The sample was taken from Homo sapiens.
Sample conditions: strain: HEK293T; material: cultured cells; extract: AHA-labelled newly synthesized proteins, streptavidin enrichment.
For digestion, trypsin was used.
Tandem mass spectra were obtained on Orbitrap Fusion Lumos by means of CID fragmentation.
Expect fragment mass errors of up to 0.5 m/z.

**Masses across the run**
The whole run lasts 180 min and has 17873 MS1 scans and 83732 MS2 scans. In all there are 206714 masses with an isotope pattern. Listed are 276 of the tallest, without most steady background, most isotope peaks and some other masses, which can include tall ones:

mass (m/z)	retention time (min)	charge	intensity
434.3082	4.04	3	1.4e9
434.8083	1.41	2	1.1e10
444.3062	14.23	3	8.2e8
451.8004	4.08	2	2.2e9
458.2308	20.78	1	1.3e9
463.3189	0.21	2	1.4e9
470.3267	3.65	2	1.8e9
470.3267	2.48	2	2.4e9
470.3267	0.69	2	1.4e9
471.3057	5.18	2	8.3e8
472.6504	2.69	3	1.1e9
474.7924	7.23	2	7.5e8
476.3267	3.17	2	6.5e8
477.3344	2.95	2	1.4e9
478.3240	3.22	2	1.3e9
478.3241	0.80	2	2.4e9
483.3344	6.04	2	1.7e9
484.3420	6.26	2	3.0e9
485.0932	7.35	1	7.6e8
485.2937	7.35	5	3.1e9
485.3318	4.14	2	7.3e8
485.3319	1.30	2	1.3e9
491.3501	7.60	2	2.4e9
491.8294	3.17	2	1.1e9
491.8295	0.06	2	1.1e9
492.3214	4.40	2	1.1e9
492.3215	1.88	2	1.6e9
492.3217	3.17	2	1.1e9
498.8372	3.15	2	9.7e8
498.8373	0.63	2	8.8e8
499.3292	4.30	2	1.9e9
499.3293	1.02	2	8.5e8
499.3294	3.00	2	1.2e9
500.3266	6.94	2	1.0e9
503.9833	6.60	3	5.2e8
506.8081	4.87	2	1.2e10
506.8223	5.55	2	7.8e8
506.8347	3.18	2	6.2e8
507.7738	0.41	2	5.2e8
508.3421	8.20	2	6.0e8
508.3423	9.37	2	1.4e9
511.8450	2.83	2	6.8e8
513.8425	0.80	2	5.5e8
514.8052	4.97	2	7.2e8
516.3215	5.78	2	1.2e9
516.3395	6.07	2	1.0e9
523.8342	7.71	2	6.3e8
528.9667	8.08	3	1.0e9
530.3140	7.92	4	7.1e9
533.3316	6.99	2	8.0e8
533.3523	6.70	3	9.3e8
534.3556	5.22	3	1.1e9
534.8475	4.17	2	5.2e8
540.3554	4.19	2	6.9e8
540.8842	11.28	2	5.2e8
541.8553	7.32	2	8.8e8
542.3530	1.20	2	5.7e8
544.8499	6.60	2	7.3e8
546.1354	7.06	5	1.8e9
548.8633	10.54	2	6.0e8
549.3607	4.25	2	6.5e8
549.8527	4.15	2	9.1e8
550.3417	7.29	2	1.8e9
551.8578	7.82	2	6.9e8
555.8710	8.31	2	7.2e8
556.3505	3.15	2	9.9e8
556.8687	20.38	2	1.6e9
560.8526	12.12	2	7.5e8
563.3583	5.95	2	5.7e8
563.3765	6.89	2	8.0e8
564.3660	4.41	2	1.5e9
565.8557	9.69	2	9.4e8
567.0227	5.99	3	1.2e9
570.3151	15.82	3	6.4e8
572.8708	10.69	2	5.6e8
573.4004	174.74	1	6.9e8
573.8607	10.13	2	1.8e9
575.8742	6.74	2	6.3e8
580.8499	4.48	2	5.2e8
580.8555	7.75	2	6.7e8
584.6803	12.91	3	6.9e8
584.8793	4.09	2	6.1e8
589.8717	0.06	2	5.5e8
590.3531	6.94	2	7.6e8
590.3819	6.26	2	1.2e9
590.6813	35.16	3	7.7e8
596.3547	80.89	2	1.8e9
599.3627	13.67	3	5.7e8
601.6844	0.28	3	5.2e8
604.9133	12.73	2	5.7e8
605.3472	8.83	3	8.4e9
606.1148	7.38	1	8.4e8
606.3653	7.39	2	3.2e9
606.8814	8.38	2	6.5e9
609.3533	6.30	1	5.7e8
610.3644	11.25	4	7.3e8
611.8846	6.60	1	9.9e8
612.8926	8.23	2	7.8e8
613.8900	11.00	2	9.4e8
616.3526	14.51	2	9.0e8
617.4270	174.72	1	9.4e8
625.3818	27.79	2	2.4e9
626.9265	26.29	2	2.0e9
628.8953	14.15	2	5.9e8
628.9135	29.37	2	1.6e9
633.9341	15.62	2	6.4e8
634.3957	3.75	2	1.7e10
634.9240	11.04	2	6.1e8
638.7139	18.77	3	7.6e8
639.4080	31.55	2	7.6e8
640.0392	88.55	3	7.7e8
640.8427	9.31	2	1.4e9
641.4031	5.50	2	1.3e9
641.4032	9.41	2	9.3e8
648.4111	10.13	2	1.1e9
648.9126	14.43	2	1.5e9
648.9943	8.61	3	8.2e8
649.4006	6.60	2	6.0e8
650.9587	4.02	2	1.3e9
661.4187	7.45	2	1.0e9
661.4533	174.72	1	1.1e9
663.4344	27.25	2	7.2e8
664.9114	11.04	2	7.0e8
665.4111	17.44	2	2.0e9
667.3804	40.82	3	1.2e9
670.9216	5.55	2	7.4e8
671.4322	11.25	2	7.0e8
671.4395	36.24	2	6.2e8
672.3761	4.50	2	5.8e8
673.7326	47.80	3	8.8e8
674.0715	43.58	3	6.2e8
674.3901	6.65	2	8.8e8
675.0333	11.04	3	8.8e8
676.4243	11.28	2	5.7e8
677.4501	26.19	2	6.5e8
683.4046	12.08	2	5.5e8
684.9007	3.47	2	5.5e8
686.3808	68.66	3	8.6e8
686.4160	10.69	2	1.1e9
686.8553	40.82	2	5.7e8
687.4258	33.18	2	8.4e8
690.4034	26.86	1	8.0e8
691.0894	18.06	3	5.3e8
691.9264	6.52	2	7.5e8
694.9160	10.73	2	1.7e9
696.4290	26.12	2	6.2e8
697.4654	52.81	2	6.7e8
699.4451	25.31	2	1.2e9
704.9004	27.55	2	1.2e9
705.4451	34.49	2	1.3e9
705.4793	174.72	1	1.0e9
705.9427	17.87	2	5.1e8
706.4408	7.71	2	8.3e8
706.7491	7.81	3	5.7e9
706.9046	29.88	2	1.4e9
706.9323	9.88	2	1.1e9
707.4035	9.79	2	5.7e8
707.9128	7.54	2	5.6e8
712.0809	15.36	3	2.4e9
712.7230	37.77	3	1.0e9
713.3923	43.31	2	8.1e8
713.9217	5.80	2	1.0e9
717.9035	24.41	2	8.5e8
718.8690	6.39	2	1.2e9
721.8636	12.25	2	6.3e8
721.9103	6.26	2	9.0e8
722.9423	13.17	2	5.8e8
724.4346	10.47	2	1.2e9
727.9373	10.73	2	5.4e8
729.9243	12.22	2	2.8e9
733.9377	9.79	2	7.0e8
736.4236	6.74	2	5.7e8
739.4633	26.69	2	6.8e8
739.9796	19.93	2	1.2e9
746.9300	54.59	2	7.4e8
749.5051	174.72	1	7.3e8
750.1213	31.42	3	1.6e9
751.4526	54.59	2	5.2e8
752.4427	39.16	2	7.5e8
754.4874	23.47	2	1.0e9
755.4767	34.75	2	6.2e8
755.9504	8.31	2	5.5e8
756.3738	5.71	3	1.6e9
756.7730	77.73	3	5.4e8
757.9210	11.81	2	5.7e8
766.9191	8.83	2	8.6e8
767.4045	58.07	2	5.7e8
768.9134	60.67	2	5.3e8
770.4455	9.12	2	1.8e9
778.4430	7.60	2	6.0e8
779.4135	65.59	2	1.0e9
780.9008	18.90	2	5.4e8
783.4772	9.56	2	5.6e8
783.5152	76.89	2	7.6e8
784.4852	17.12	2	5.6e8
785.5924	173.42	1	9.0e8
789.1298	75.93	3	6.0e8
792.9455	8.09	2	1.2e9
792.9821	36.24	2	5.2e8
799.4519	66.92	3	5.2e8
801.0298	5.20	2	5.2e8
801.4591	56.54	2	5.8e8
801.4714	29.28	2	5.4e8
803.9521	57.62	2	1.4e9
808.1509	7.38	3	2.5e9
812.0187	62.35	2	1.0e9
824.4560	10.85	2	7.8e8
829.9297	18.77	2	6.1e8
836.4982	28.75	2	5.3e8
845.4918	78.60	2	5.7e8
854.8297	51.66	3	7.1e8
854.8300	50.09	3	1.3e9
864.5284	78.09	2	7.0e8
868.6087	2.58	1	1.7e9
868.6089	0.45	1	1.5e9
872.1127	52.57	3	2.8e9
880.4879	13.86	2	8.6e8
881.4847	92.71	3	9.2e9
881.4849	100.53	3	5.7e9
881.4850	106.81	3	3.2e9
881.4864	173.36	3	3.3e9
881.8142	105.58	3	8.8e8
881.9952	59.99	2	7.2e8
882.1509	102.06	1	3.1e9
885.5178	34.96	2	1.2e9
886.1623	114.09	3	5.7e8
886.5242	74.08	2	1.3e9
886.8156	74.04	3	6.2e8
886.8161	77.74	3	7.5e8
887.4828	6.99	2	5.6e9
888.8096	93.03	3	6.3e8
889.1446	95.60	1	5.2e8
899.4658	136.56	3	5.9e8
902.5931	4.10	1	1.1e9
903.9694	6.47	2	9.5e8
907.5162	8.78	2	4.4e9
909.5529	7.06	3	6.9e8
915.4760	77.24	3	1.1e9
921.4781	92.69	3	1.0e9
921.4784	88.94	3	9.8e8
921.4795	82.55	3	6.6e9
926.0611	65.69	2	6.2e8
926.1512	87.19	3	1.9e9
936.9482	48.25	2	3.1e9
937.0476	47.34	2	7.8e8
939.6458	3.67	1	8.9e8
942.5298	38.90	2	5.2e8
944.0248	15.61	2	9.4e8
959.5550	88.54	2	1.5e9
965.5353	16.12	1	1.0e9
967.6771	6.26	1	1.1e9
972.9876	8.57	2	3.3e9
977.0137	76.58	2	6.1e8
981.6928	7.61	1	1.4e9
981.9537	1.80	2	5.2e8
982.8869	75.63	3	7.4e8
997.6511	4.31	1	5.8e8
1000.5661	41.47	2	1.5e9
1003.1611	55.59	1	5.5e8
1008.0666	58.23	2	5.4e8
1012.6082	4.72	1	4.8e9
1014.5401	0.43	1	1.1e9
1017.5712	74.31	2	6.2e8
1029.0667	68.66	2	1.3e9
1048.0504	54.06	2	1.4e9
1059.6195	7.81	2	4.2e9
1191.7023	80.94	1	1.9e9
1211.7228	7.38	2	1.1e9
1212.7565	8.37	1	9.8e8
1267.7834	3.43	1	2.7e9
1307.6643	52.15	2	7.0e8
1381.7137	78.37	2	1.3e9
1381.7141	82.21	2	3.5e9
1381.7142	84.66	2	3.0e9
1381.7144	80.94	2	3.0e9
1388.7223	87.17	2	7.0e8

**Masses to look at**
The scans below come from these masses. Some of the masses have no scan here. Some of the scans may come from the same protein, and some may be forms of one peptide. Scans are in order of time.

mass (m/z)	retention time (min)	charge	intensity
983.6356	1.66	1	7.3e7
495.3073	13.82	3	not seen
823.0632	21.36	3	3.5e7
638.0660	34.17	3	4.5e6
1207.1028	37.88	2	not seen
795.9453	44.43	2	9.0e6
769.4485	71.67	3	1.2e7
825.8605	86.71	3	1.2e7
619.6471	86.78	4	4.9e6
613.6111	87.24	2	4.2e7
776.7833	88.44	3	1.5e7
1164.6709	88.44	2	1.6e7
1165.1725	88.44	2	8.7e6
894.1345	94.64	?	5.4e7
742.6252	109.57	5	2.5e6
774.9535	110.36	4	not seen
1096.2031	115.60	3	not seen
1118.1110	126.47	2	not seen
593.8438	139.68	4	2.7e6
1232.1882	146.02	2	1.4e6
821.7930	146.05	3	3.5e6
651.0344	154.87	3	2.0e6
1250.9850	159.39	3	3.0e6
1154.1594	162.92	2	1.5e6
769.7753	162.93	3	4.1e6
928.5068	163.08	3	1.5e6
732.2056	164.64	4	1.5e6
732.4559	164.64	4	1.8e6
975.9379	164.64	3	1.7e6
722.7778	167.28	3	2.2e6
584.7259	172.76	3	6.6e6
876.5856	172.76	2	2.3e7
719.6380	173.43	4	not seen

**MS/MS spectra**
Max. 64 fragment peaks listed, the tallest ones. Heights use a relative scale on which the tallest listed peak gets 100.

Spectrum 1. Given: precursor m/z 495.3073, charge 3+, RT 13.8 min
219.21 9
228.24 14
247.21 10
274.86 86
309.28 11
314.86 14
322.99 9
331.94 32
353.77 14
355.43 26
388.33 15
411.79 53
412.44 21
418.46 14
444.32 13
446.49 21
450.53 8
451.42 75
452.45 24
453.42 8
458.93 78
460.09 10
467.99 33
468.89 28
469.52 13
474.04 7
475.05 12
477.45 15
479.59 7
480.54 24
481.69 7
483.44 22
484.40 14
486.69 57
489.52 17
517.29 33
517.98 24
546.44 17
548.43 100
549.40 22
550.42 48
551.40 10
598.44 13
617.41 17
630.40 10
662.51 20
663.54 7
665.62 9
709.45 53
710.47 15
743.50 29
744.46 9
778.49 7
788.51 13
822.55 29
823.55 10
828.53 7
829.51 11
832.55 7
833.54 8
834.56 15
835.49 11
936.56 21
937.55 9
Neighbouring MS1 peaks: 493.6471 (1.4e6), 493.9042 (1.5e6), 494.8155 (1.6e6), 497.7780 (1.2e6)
Call: (+304.21)-QLYLNPK(+304.21) (high)
Protein: Condensin complex subunit 1 (NCAPD2, Q15021)
Fragment ions: y2(2+) (274.86), y3(2+) (331.94), y4(2+) (388.33), b4(2+) (411.79), y1 (451.42), y1+i (452.45), precursor-H2O(3+) (489.52), b6(2+) (517.29), b2 (546.44), y2 (548.43), y2+i (549.40), y3 (662.51), y3+i (663.54), b3 (709.45), b3+i (710.47), b4 (822.55), b4+i (823.55), b5 (936.56), b5+i (937.55)

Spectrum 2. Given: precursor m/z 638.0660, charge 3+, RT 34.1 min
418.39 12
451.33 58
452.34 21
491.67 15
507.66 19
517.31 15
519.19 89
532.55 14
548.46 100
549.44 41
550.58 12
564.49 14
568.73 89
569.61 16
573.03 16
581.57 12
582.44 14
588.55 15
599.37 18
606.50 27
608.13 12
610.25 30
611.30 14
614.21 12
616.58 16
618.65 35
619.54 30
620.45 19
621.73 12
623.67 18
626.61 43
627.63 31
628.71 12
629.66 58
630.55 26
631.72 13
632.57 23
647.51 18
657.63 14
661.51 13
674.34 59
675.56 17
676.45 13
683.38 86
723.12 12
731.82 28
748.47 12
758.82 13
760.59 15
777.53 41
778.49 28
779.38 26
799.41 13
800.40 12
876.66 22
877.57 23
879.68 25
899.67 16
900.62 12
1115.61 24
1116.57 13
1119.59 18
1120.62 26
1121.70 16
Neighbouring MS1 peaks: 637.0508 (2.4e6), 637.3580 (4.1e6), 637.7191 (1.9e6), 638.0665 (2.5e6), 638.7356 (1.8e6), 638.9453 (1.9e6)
Call: (+304.21)-LPALTVHVTQPK(+304.21) (high)
Protein: Prosaposin (PSAP, P07602)
Fragment ions: b1 (418.39), y1 (451.33), y1+i (452.34), y6(2+) (507.66), b7(2+) (519.19), y2 (548.46), y2+i (549.44), b8(2+) (568.73), b10(2+) (683.38), b11(2+) (731.82), y4 (777.53), y5 (876.66), b6 (899.67)

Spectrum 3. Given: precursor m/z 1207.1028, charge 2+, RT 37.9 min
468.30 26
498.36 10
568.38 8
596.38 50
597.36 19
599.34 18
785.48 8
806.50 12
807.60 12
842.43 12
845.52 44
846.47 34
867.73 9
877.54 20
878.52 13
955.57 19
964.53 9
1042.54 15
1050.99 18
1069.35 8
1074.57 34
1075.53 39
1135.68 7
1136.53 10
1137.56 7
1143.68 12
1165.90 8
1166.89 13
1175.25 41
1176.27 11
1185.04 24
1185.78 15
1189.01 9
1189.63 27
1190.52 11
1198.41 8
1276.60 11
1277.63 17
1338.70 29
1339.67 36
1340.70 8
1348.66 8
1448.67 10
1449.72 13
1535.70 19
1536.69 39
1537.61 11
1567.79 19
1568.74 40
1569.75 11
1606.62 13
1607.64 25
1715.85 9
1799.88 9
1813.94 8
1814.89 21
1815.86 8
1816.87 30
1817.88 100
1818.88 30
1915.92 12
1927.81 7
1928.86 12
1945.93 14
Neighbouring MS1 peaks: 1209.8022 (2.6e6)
Call: (+304.21)-YQPLASTASDN(+0.98)DFVTPEPR (fairly high)
Protein: Condensin complex subunit 1 (NCAPD2, Q15021)
Fragment ions: b1 (468.30), y4 (498.36), a2 (568.38), b2 (596.38), b2+i (597.36), y5 (599.34), b4 (806.50), y7 (845.52), b5 (877.54), b5+i (878.52), b6 (964.53), y9 (1075.53), b8 (1136.53), b8+i (1137.56), y10 (1190.52), precursor-H2O(2+) (1198.41), y11 (1277.63), b10 (1338.70), y12 (1348.66), y13 (1449.72), y14 (1536.69), y14+i (1537.61), b12 (1568.74), b12+i (1569.75), y15 (1607.64), b13 (1715.85), y17-H2O (1799.88), b14 (1814.89), b14+i (1815.86), y17 (1817.88), y17+i (1818.88), b15 (1915.92), y18-H2O (1927.81), y18-NH3 (1928.86), y18 (1945.93)

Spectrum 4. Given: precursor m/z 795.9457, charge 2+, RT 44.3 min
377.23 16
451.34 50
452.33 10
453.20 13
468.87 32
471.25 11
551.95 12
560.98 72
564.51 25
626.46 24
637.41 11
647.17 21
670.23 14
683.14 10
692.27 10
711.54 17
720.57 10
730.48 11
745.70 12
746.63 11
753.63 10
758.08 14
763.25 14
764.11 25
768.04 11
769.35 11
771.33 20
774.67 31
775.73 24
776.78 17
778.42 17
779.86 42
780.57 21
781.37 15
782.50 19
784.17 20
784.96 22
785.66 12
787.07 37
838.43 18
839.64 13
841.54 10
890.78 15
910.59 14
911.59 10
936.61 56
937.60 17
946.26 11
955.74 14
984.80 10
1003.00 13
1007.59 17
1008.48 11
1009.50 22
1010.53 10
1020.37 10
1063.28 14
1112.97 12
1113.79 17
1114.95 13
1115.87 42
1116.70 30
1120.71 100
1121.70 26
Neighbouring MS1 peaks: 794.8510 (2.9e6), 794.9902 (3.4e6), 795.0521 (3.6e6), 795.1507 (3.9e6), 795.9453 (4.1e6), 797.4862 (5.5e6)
Call: unassigned

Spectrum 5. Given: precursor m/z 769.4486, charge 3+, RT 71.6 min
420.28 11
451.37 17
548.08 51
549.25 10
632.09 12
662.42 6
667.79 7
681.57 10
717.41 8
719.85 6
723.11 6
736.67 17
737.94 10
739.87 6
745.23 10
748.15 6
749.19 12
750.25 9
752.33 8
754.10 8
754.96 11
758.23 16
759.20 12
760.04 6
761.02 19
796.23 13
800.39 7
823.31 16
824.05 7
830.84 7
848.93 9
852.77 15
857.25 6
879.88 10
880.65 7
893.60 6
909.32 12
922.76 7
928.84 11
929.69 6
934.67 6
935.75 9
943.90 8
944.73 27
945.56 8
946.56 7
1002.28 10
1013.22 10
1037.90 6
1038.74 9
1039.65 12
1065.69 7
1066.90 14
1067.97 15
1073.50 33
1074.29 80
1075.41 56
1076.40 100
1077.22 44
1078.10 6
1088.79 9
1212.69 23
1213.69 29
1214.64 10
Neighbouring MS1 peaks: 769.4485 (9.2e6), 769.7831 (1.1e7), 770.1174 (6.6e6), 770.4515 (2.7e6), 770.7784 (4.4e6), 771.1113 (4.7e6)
Call: (+304.21)-DELK(+304.21)PAVTQLLWER (high)
Protein: Condensin complex subunit 1 (NCAPD2, Q15021)
Fragment ions: b1 (420.28), b4(2+) (548.08), b6(2+) (632.09), b3 (662.42), b7(2+) (681.57), b8-H2O(2+) (723.11), b9(2+) (796.23), y11(2+) (823.31), b10(2+) (852.77), y12(2+) (879.88), b11(2+) (909.32), b12(2+) (1002.28), b13(2+) (1066.90), y10 (1212.69)

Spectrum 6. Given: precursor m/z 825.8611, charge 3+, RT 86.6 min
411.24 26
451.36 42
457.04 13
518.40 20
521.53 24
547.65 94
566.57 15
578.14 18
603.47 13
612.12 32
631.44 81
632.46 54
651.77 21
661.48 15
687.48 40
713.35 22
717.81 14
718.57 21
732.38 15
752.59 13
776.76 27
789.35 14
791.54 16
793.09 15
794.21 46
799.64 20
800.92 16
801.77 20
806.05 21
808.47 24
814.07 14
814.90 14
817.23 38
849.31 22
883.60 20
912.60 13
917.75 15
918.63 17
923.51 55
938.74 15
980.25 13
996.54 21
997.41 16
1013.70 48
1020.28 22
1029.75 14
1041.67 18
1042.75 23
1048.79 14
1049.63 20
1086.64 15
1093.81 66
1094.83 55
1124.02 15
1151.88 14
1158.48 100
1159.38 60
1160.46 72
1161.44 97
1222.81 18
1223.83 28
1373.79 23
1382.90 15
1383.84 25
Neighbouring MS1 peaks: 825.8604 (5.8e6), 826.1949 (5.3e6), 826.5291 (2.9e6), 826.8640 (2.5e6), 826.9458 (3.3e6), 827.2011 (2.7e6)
Call: (+304.21)-NVIPALELVEPIK(+304.21)K(+304.21) (high)
Protein: Prosaposin (PSAP, P07602)
Fragment ions: y1 (451.36), b2 (518.40), b7(2+) (521.53), y4(2+) (547.65), b8(2+) (578.14), a3 (603.47), y5(2+) (612.12), b3 (631.44), y6(2+) (661.48), b5 (799.64), y2 (883.60), b6 (912.60), y11(2+) (923.51), y3 (996.54), y3+i (997.41), b7 (1041.67), y4 (1093.81), y4+i (1094.83), y5 (1222.81), b10 (1382.90)

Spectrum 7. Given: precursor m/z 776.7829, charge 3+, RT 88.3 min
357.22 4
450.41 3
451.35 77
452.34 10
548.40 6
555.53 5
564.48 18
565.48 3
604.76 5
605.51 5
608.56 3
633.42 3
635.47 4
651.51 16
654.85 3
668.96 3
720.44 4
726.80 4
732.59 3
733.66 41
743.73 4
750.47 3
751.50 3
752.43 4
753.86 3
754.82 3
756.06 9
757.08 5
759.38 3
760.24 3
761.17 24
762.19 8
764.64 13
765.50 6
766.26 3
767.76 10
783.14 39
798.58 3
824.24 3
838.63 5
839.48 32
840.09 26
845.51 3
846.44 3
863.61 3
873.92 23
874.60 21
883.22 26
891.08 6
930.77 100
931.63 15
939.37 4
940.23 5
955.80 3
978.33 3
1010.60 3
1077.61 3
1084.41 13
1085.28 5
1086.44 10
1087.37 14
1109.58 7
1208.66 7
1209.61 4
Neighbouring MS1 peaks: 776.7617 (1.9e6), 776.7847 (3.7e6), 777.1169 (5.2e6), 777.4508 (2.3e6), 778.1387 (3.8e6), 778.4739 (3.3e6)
Call: (+304.21)-SGGVNQYVVQEVLSIK(+304.21) (high)
Protein: Condensin complex subunit 1 (NCAPD2, Q15021)
Fragment ions: y1 (451.35), y1+i (452.34), y2 (564.48), y2+i (565.48), y3-H2O (633.42), y3 (651.51), b10(2+) (668.96), b11(2+) (733.66), y4 (764.64), y4+i (765.50), b12(2+) (783.14), b13(2+) (839.48), y5 (863.61), b14-H2O(2+) (873.92), b14(2+) (883.22), b15-H2O(2+) (930.77), b7 (1010.60), b8 (1109.58), b9 (1208.66), b9+i (1209.61)

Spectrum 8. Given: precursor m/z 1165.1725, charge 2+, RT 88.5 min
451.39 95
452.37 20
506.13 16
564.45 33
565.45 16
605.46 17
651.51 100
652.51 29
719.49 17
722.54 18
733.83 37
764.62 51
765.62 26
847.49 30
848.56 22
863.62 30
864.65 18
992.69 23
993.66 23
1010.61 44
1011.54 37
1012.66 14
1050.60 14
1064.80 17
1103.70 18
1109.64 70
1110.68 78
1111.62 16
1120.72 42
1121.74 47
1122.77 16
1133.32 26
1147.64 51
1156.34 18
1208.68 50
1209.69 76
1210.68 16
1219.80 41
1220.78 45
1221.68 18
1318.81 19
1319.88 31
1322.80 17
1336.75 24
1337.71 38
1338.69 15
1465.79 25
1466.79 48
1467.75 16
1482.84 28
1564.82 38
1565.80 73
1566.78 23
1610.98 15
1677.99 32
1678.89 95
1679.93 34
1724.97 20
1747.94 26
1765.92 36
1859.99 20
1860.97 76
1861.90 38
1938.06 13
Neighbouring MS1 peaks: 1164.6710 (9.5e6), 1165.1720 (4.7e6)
Compared with scan 7, the neutral mass is about 1.00 Da heavier. Recurring here: scan 7's b7, b8, b9, y1, y2, y3, y4 and y5.
Call: (+304.21)-SGGVNQYVVQ(+0.98)EVLSIK(+304.21) (fairly high); or (+304.21)-SGGVNQ(+0.98)YVVQEVLSIK(+304.21) (very low)
Protein: Condensin complex subunit 1 (NCAPD2, Q15021)
Fragment ions, taking the likeliest candidate: y1 (451.39), y1+i (452.37), y2 (564.45), y2+i (565.45), b4 (605.46), y3 (651.51), y3+i (652.51), b5 (719.49), y4 (764.62), y4+i (765.62), b6 (847.49), y5 (863.62), y5+i (864.65), y6 (992.69), b7-NH3 (993.66), b7 (1010.61), y7-H2O (1103.70), b8 (1109.64), y7 (1121.74), y7+i (1122.77), precursor-H2O(2+) (1156.34), b9 (1208.68), y8 (1220.78), y8+i (1221.68), y9 (1319.88), b10 (1337.71), b10+i (1338.69), b11 (1466.79), b11+i (1467.75), y10 (1482.84), b12 (1565.80), b12+i (1566.78), y11 (1610.98), b13 (1678.89), b13+i (1679.93), y12 (1724.97), b14-H2O (1747.94), b14 (1765.92), y15 (1938.06)

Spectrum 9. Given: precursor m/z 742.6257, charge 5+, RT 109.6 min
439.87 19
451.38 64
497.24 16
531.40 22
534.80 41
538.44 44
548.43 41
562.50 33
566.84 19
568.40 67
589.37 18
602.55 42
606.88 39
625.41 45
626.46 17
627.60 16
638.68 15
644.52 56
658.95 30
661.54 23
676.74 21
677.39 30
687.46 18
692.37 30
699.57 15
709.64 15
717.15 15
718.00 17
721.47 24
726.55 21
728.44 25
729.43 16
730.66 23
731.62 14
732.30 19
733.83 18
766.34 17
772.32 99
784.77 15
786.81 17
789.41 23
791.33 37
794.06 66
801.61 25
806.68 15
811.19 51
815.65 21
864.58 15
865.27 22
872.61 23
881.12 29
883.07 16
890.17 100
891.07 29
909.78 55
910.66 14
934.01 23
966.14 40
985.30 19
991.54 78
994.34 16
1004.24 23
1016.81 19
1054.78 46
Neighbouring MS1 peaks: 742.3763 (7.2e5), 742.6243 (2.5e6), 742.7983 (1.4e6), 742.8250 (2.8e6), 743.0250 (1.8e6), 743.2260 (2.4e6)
Call: (+304.21)-GK(+304.21)PAVAALGDLTDLPTYEHIQTALSSK(+304.21) (high)
Protein: Mitochondrial-processing peptidase subunit alpha (PMPCA, Q10713)
Fragment ions: y1 (451.38), b5(2+) (531.40), y2 (538.44), b7(2+) (602.55), y3 (625.41), y3+i (626.46), b8(2+) (658.95), b9(2+) (687.46), y10(2+) (709.64), y4-NH3 (721.47), b11(2+) (801.61), y13(2+) (890.17), b13(2+) (909.78), b14(2+) (966.14), b23(3+) (991.54), y15(2+) (1004.24), y16(2+) (1054.78)

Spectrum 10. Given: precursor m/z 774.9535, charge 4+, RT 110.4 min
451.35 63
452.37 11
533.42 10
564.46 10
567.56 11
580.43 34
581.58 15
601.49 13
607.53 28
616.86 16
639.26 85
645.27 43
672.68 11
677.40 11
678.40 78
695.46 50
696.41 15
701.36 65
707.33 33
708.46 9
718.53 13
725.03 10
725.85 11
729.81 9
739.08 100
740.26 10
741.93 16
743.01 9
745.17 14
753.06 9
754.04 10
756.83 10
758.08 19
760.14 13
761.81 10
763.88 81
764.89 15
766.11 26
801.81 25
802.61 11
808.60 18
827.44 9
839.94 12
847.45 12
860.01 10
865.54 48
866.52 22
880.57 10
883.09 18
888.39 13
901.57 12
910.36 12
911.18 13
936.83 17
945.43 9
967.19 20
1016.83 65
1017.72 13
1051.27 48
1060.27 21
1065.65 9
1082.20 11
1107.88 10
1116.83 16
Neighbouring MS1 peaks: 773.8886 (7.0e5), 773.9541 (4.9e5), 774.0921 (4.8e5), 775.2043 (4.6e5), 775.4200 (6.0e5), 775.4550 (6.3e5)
Call: (+304.21)-GK(+304.21)PEIVGSNLDTLVSIGLDEK(+304.21) (high)
Protein: Condensin complex subunit 1 (NCAPD2, Q15021)
Fragment ions: y1 (451.35), y1+i (452.37), b5(2+) (567.56), y2 (580.43), y2+i (581.58), y3-H2O (677.40), y3 (695.46), y3+i (696.41), y4 (808.60), b11(2+) (860.01), y5 (865.54), y5+i (866.52), b13(2+) (967.19), b14(2+) (1016.83), b15-H2O(2+) (1051.27), b15(2+) (1060.27), y7 (1065.65), b16(2+) or b5-NH3 (1116.83)

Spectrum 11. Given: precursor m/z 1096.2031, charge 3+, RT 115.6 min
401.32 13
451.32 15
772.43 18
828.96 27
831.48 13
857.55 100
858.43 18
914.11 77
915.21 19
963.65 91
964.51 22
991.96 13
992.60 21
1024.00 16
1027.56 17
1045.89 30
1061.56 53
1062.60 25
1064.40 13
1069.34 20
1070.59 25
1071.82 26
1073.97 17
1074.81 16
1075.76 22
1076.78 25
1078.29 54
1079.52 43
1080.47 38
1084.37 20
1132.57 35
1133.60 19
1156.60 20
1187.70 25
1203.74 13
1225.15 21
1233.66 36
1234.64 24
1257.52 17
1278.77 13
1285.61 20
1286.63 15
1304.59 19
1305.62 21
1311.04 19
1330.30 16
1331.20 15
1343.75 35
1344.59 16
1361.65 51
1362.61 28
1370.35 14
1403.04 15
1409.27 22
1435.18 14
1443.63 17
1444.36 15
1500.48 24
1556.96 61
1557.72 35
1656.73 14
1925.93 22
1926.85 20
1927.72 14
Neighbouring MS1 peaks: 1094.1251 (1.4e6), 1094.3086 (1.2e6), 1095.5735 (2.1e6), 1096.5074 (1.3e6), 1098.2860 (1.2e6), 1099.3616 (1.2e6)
Call: (+304.21)-NTSSETTMEEELGLVGATADDTEAELIR (fairly high)
Protein: Condensin complex subunit 1 (NCAPD2, Q15021)
Fragment ions: y3 (401.32), y7 (831.48), b13(2+) (857.55), b14(2+) (914.11), b15(2+) (963.65), b16(2+) (991.96), b17(2+) (1027.56), y9 (1061.56), y9+i (1062.60), b18-H2O(2+) (1069.34), b18(2+) (1078.29), y10 (1132.57), y10+i (1133.60), b8 (1156.60), y11 (1233.66), y11+i (1234.64), b9 (1285.61), b9+i (1286.63), y12 (1304.59), b23(2+) (1343.75), y13 (1361.65), y13+i (1362.61), b24-H2O(2+) (1370.35), b25(2+) or y14-NH3 (1443.63), b26(2+) (1500.48), b27(2+) (1556.96), b12 (1656.73), b15 (1925.93), b15+i (1926.85)

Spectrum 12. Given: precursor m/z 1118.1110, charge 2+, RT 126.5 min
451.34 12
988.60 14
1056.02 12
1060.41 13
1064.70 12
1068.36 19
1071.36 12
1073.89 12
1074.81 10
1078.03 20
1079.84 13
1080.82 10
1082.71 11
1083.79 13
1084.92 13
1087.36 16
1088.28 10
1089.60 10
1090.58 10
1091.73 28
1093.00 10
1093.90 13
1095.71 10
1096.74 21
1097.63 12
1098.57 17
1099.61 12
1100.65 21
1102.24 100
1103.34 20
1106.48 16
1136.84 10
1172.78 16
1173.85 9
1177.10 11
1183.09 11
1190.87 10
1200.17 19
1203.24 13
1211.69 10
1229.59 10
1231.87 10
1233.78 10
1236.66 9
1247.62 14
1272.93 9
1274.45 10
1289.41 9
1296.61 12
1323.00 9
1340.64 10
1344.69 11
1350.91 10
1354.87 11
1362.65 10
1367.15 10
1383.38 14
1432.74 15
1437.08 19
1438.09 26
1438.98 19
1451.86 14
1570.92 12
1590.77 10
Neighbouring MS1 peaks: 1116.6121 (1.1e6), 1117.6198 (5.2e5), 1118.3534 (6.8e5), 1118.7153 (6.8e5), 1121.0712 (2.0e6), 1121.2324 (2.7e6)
Call: (+304.21)-AGLVVEDALFETLPSDVR (fairly high)
Protein: Volume-regulated anion channel subunit LRRC8C (LRRC8C, Q8TDW0)
Fragment ions: b7 (988.60), b9 (1172.78), b9+i (1173.85), y11 (1247.62), y12-H2O (1344.69), y12 (1362.65), y14 (1590.77)

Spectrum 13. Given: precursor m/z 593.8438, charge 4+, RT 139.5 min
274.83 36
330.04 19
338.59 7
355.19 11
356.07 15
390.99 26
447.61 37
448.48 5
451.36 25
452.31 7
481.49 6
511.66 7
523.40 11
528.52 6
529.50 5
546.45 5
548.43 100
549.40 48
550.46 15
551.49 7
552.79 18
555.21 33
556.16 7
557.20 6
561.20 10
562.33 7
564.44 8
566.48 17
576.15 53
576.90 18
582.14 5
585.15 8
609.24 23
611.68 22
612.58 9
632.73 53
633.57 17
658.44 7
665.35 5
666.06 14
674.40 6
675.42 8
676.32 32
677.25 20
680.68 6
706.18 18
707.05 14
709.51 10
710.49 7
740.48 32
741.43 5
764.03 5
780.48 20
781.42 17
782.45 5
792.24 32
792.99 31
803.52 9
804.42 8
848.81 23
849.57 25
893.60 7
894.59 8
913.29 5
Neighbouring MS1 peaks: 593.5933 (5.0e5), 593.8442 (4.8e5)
Call: (+304.21)-YGALALQEIFDGIQPK(+304.21) selected as M+1 (fairly high)
Protein: Exportin-2 (CSE1L, P55060)
Fragment ions: y2(2+) (274.83), y1 (451.36), y1+i (452.31), y6(2+) (481.49), y2 (548.43), y2+i (549.40), b8(2+) (576.15), y8(2+) (611.68), b9(2+) (632.73), y3-H2O (658.44), y3 (676.32), b10(2+) (706.18), b4 (709.51), b5 (780.48), b12(2+) (792.24), b13(2+) (848.81), b6 (893.60)

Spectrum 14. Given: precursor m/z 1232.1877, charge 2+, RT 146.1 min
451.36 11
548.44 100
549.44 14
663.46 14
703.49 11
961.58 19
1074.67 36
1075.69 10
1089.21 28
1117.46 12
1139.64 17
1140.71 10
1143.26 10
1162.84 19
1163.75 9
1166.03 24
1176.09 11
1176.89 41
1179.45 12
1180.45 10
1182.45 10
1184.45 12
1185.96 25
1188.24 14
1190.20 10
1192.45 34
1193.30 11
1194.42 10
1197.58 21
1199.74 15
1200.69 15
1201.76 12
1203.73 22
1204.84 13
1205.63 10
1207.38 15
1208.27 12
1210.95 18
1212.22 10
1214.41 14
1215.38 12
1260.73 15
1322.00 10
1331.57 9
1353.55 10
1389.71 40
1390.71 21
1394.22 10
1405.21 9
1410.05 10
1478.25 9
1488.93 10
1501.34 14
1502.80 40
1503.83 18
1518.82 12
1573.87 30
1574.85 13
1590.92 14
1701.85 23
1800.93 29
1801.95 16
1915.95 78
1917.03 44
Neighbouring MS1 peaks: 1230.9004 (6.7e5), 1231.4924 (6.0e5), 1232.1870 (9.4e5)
Call: (+304.21)-ALVDELEWEIAQVDPK(+304.21) (high)
Protein: Protein canopy homolog 2 (CNPY2, Q9Y2B0)
Fragment ions: y1 (451.36), y2 (548.44), y2+i (549.44), y3 (663.46), b4 (703.49), y6 (961.58), y7 (1074.67), y7+i (1075.69), y8 (1203.73), y8+i (1204.84), b8 (1260.73), y9 or b9 (1389.71), b10 (1502.80), b10+i (1503.83), y10 (1518.82), b11 (1573.87), b11+i (1574.85), b12 (1701.85), b13 (1800.93), b13+i (1801.95), b14 (1915.95), b14+i (1917.03)

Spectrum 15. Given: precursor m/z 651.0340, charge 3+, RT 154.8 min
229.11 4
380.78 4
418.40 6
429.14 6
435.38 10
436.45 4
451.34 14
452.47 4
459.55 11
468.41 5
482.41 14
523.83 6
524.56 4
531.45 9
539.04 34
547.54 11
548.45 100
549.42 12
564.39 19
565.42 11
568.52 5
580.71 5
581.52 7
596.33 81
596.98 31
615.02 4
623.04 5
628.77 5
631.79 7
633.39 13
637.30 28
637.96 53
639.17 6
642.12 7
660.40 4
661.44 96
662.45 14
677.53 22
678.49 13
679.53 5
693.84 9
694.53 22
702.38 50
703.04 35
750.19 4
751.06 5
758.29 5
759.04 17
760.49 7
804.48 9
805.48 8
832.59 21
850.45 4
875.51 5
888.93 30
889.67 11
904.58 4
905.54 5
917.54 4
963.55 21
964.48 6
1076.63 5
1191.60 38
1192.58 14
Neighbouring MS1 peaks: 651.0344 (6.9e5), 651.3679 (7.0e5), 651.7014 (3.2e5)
Call: (+304.21)-LEEQLENLIEFIR selected as M+1 (fairly high); or (+42.01)-MNNFILLEEQLIK(+304.21) (very low)
More than one sequence is compatible with the scan.
Protein: Phosphomevalonate kinase (PMVK, Q15126)
Fragment ions, taking the likeliest candidate: b1 (418.40), y3 (435.38), b5(2+) (459.55), b6(2+) (523.83), b2 (547.54), y4 (564.39), b8(2+) (637.30), y10(2+) (637.96), y5-NH3 (660.40), y5 (677.53), y5+i (678.49), y11(2+) (702.38), b4 (804.48), b12(2+) (888.93), y7 (904.58), b5 (917.54)

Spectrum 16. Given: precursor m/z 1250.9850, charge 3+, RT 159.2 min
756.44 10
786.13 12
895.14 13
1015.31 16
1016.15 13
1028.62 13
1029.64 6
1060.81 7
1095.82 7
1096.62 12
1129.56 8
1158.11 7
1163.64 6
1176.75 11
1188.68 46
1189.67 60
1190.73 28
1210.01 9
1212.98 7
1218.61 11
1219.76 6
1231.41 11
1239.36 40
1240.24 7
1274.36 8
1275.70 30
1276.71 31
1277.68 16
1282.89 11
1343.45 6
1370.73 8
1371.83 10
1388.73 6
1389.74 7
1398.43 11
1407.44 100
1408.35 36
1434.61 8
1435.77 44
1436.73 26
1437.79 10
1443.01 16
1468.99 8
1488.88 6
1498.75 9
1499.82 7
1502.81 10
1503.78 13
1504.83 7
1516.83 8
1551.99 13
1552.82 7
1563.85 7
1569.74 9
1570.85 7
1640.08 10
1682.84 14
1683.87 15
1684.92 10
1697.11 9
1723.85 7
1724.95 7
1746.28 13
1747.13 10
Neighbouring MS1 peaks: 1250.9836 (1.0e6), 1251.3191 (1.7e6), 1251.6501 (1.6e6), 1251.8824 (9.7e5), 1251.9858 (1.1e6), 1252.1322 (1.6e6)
Call: (+304.21)-SGSISYTELQQALSQMGYNLSPQFTQLLVSR (fairly high)
Protein: Peflin (PEF1, Q9UBV8)
Fragment ions: b16(2+) (1015.31), b8 (1129.56), y10 (1188.68), y11 (1275.70), y12-NH3 (1371.83), y12 (1388.73), y12+i (1389.74), b11 (1498.75), b11+i (1499.82), y13 (1502.81), y27(2+) (1551.99), b12 (1569.74), b12+i (1570.85), b13 (1682.84), b13+i (1683.87)

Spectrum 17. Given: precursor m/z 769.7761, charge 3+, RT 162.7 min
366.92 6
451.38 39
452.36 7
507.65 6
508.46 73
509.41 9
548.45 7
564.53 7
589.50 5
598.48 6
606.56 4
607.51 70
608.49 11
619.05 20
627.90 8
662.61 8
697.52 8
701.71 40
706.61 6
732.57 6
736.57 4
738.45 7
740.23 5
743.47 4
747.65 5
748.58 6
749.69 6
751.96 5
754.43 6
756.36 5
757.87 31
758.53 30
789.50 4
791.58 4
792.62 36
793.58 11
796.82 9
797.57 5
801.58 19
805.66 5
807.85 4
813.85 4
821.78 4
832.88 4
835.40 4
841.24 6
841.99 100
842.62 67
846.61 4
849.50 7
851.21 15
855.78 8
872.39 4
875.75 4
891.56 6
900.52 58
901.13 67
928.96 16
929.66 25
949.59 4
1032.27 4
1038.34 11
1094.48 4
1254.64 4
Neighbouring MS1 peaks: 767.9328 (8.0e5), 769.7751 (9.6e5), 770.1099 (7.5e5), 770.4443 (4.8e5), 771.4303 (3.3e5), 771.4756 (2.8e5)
Call: (+304.21)-LSDESIFSAFLSVVGK(+304.21) (high)
Protein: Condensin complex subunit 1 (NCAPD2, Q15021)
Fragment ions: y1 (451.38), y1+i (452.36), y2 (508.46), y2+i (509.41), y3-H2O (589.50), y9(2+) (606.56), y3 (607.51), y3+i (608.49), b9-H2O(2+) (619.05), b9(2+) (627.90), b10(2+) (701.71), y4 (706.61), y11(2+) (736.57), b11(2+) (757.87), b12-H2O(2+) (792.62), b12(2+) (801.58), b13-H2O(2+) (841.99), b13(2+) (851.21), b14(2+) (900.52), b15(2+) (928.96), b6 (949.59), b9 (1254.64)

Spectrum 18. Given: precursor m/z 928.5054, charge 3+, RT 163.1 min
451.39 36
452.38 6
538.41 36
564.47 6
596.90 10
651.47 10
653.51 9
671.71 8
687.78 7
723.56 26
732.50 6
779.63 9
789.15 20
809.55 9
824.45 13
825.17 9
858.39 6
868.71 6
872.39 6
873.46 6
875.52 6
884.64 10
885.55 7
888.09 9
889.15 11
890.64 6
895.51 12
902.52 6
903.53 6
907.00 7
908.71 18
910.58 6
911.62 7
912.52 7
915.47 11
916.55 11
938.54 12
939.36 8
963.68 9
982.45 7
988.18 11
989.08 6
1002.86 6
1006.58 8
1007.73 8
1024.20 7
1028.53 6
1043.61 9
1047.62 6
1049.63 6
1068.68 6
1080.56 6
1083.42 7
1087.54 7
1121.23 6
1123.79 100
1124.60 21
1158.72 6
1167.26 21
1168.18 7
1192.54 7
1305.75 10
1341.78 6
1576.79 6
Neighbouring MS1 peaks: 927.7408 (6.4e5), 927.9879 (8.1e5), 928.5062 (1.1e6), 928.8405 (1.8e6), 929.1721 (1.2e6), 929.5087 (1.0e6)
Call: (+304.21)-AMDLDQDVLSALAEVEQLSK(+304.21) (high)
Protein: Laminin subunit beta-1 (LAMB1, P07942)
Fragment ions: y1 (451.39), y1+i (452.38), y2 (538.41), b8(2+) (596.90), y3 (651.47), b9(2+) (653.51), b11-H2O(2+) (723.56), b11(2+) (732.50), y4 (779.63), b12(2+) (789.15), b13(2+) (824.45), b14(2+) (889.15), y5-H2O (890.64), y5 (908.71), b15(2+) (938.54), b18(2+) (1123.79), b19(2+) (1167.26), b8 (1192.54), b9 (1305.75), b12 (1576.79)

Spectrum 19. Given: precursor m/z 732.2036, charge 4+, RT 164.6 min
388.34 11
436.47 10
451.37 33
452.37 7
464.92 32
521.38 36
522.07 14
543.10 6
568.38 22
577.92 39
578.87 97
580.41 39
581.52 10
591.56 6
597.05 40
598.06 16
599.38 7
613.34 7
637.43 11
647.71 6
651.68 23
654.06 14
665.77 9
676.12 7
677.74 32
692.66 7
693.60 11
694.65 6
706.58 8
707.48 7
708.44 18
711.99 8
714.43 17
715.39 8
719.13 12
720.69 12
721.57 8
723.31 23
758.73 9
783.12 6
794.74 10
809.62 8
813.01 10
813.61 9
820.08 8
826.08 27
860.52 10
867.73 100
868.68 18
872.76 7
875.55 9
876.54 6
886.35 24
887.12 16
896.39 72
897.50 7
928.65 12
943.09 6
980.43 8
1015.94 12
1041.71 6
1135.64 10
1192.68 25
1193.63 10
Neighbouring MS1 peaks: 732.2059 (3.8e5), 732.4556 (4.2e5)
Call: (+304.21)-LLNILGLIFK(+304.21)GPAASTQEK(+304.21) (high)
Protein: Condensin complex subunit 1 (NCAPD2, Q15021)
Fragment ions: y1 (451.37), y1+i (452.37), b6(2+) (464.92), b7(2+) (521.38), y8(2+) (568.38), b8(2+) (577.92), y2 (580.41), y2+i (581.52), y9(2+) (597.05), b9(2+) (651.68), y3 (708.44), y4 (809.62), y10(2+) (813.01), b10(2+) (867.73), b11(2+) or y5 (896.39), b6 (928.65), y12(2+) (943.09), b13(2+) (980.43), b14(2+) (1015.94), b7 (1041.71), y8 (1135.64), y9 (1192.68), y9+i (1193.63)

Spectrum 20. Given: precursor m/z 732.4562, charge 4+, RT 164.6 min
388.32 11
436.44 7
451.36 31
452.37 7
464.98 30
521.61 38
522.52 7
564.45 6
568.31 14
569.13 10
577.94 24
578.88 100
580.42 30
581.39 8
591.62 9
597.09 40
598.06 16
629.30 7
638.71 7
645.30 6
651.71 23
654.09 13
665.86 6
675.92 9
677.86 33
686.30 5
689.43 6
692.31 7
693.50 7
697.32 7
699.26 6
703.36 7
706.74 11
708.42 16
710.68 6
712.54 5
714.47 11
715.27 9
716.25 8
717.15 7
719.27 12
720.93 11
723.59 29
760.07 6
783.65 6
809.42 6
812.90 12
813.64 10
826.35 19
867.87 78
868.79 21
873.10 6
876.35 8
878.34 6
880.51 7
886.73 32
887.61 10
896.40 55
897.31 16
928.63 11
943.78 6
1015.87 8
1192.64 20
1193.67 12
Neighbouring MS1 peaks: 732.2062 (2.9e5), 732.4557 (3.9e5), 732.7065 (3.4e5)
Call: (+304.21)-LLNILGLIFK(+304.21)GPAASTQEK(+304.21) selected as M+1 (high)
Protein: Condensin complex subunit 1 (NCAPD2, Q15021)
Fragment ions: y1 (451.36), y1+i (452.37), b6(2+) (464.98), y8(2+) (568.31), b8(2+) (577.94), y2 (580.42), y2+i (581.39), y11(3+) (591.62), y9(2+) (597.09), b3 (645.30), b9(2+) (651.71), y3 (708.42), y15(3+) (723.59), y4 (809.42), y10(2+) (812.90), b10(2+) (867.87), y11(2+) (886.73), y5 (896.40), y5+i (897.31), b6 (928.63), b14(2+) (1015.87), y9 (1192.64), y9+i (1193.67)

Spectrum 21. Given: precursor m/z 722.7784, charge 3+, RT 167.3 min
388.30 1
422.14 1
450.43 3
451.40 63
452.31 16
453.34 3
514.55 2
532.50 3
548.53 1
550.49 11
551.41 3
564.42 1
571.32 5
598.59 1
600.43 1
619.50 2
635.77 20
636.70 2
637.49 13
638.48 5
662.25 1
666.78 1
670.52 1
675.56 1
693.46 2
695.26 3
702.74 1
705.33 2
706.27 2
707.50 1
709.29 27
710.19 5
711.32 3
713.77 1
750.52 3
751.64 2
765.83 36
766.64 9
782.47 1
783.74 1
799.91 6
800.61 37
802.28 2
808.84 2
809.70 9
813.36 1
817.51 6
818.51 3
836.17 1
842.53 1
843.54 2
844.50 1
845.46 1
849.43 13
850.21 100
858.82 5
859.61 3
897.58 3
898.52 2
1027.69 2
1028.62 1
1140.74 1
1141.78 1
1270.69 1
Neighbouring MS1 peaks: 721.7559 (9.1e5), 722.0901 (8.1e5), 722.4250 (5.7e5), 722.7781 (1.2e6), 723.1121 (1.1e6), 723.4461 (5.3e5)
Call: (+304.21)-FQAVVALAVGRLADK(+304.21) (very low)
Protein: Condensin complex subunit 1 (NCAPD2, Q15021), if the peptide is right
Fragment ions: y1 (451.40), y3 (637.49), y3+i (638.48), y11(2+) or b11(2+) (709.29), b12(2+) (765.83), b13(2+) (800.61), b14(2+) (858.82)

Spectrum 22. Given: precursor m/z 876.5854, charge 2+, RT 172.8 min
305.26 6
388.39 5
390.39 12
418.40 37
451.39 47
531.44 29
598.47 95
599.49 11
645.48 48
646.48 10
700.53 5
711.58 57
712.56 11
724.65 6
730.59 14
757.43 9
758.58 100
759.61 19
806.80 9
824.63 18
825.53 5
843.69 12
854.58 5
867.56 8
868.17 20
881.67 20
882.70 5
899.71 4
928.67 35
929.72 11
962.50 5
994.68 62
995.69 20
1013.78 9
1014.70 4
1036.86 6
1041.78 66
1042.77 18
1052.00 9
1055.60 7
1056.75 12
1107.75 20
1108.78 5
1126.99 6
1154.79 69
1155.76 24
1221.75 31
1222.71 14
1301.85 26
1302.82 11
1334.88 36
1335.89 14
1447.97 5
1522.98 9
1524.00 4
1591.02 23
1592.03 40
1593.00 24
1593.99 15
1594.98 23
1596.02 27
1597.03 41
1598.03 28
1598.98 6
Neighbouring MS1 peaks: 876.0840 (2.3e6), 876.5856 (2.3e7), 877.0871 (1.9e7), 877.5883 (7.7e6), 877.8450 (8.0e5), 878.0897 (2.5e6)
Compared with scan 19, the neutral mass is about 1173.63 Da lighter. Shared peaks include that scan's b6, b7 and y1.
Call: (+304.21)-LLNILGLIFK(+304.21) (high)
Protein: Condensin complex subunit 1 (NCAPD2, Q15021)
Fragment ions: a1 (390.39), b1 (418.40), y1 (451.39), b2 (531.44), y2 (598.47), y2+i (599.49), b3 (645.48), b3+i (646.48), y3 (711.58), y3+i (712.56), a4 (730.59), b4 (758.58), b4+i (759.61), y4 (824.63), y4+i (825.53), a5 (843.69), b5-NH3 (854.58), precursor-H2O(2+) (867.56), y5 (881.67), y5+i (882.70), b6 (928.67), b6+i (929.72), y6 (994.68), y6+i (995.69), a7 (1013.78), b7 (1041.78), b7+i (1042.77), y7 (1107.75), y7+i (1108.78), a8 (1126.99), b8 (1154.79), b8+i (1155.76), y8 (1221.75), y8+i (1222.71), b9 (1301.85), b9+i (1302.82), y9 (1334.88), y9+i (1335.89)

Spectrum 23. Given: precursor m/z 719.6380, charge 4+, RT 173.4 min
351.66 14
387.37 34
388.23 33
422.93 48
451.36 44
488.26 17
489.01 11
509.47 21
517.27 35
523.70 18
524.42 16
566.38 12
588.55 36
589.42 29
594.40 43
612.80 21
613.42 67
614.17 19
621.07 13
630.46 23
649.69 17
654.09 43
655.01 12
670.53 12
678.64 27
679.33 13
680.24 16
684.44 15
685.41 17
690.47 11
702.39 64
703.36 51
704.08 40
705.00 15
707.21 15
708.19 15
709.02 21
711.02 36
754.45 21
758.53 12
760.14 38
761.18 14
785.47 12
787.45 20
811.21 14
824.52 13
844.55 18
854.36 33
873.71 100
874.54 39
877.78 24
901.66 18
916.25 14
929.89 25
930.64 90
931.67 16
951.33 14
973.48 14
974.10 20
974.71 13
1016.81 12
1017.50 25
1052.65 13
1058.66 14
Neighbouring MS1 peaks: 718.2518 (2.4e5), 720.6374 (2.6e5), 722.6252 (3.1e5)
Call: (+304.21)-NAVLAAMAEMVLQVLSGDQLEAAAR (high)
Protein: Condensin complex subunit 1 (NCAPD2, Q15021)
Fragment ions: y10(2+) (509.47), y5 (517.27), y6 (630.46), y13(2+) (679.33), b4-H2O (684.44), b4-NH3 (685.41), b4 (702.39), y7 (758.53), b12(2+) (760.14), y15(2+) (785.47), b6 (844.55), b14(2+) or y8 (873.71), y9 (930.64), y9+i (931.67), y18(2+) (951.33), b16(2+) (973.48), y19(2+) (1016.81), y10 (1017.50)

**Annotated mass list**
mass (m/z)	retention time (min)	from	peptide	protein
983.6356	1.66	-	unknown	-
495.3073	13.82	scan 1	(+304.21)-QLYLNPK(+304.21)	NCAPD2
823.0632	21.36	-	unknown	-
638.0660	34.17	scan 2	(+304.21)-LPALTVHVTQPK(+304.21)	PSAP
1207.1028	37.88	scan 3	(+304.21)-YQPLASTASDN(+0.98)DFVTPEPR	NCAPD2
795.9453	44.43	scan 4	unknown	-
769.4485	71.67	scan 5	(+304.21)-DELK(+304.21)PAVTQLLWER	NCAPD2
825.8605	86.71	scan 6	(+304.21)-NVIPALELVEPIK(+304.21)K(+304.21)	PSAP
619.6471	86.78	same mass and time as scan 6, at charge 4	(+304.21)-NVIPALELVEPIK(+304.21)K(+304.21)	PSAP
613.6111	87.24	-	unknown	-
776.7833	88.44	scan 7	(+304.21)-SGGVNQYVVQEVLSIK(+304.21)	NCAPD2
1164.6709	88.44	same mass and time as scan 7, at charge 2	(+304.21)-SGGVNQYVVQEVLSIK(+304.21)	NCAPD2
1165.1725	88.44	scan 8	(+304.21)-SGGVNQYVVQ(+0.98)EVLSIK(+304.21)	NCAPD2
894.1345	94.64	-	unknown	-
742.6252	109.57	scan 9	(+304.21)-GK(+304.21)PAVAALGDLTDLPTYEHIQTALSSK(+304.21)	PMPCA
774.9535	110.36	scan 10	(+304.21)-GK(+304.21)PEIVGSNLDTLVSIGLDEK(+304.21)	NCAPD2
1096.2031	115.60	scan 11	(+304.21)-NTSSETTMEEELGLVGATADDTEAELIR	NCAPD2
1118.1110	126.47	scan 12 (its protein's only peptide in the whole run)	(+304.21)-AGLVVEDALFETLPSDVR	LRRC8C (rests on one peptide)
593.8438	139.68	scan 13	(+304.21)-YGALALQEIFDGIQPK(+304.21) selected as M+1	CSE1L
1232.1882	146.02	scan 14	(+304.21)-ALVDELEWEIAQVDPK(+304.21)	CNPY2
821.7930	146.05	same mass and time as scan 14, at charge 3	(+304.21)-ALVDELEWEIAQVDPK(+304.21)	CNPY2
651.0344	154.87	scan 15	(+304.21)-LEEQLENLIEFIR selected as M+1	PMVK
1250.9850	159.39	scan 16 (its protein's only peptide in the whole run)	(+304.21)-SGSISYTELQQALSQMGYNLSPQFTQLLVSR	PEF1 (rests on one peptide)
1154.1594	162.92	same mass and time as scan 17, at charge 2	(+304.21)-LSDESIFSAFLSVVGK(+304.21)	NCAPD2
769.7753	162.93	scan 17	(+304.21)-LSDESIFSAFLSVVGK(+304.21)	NCAPD2
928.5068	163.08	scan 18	(+304.21)-AMDLDQDVLSALAEVEQLSK(+304.21)	LAMB1
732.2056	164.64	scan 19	(+304.21)-LLNILGLIFK(+304.21)GPAASTQEK(+304.21)	NCAPD2
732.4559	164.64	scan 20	(+304.21)-LLNILGLIFK(+304.21)GPAASTQEK(+304.21) selected as M+1	NCAPD2
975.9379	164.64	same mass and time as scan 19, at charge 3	(+304.21)-LLNILGLIFK(+304.21)GPAASTQEK(+304.21)	NCAPD2
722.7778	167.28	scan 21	(+304.21)-FQAVVALAVGRLADK(+304.21) (only a guess)	NCAPD2, if the peptide is right
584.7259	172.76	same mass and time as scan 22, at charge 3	(+304.21)-LLNILGLIFK(+304.21)	NCAPD2
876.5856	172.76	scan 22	(+304.21)-LLNILGLIFK(+304.21)	NCAPD2
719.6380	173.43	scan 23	(+304.21)-NAVLAAMAEMVLQVLSGDQLEAAAR	NCAPD2

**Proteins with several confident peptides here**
- Scans 1, 3, 5, 7, 8, 10, 11, 17, 19, 20, 22 and 23: 10 peptides of Condensin complex subunit 1 (NCAPD2, Q15021). These scans cover residues 20-35, 335-359, 562-580, 699-705, 746-759, 784-804, 970-997, 1254-1269 and 1325-1343 of its 1401 residues. Scan 21 may belong here too.
- Scans 2 and 6: 2 peptides of Prosaposin (PSAP, P07602). These scans cover residues 291-304 and 393-404 of its 524 residues.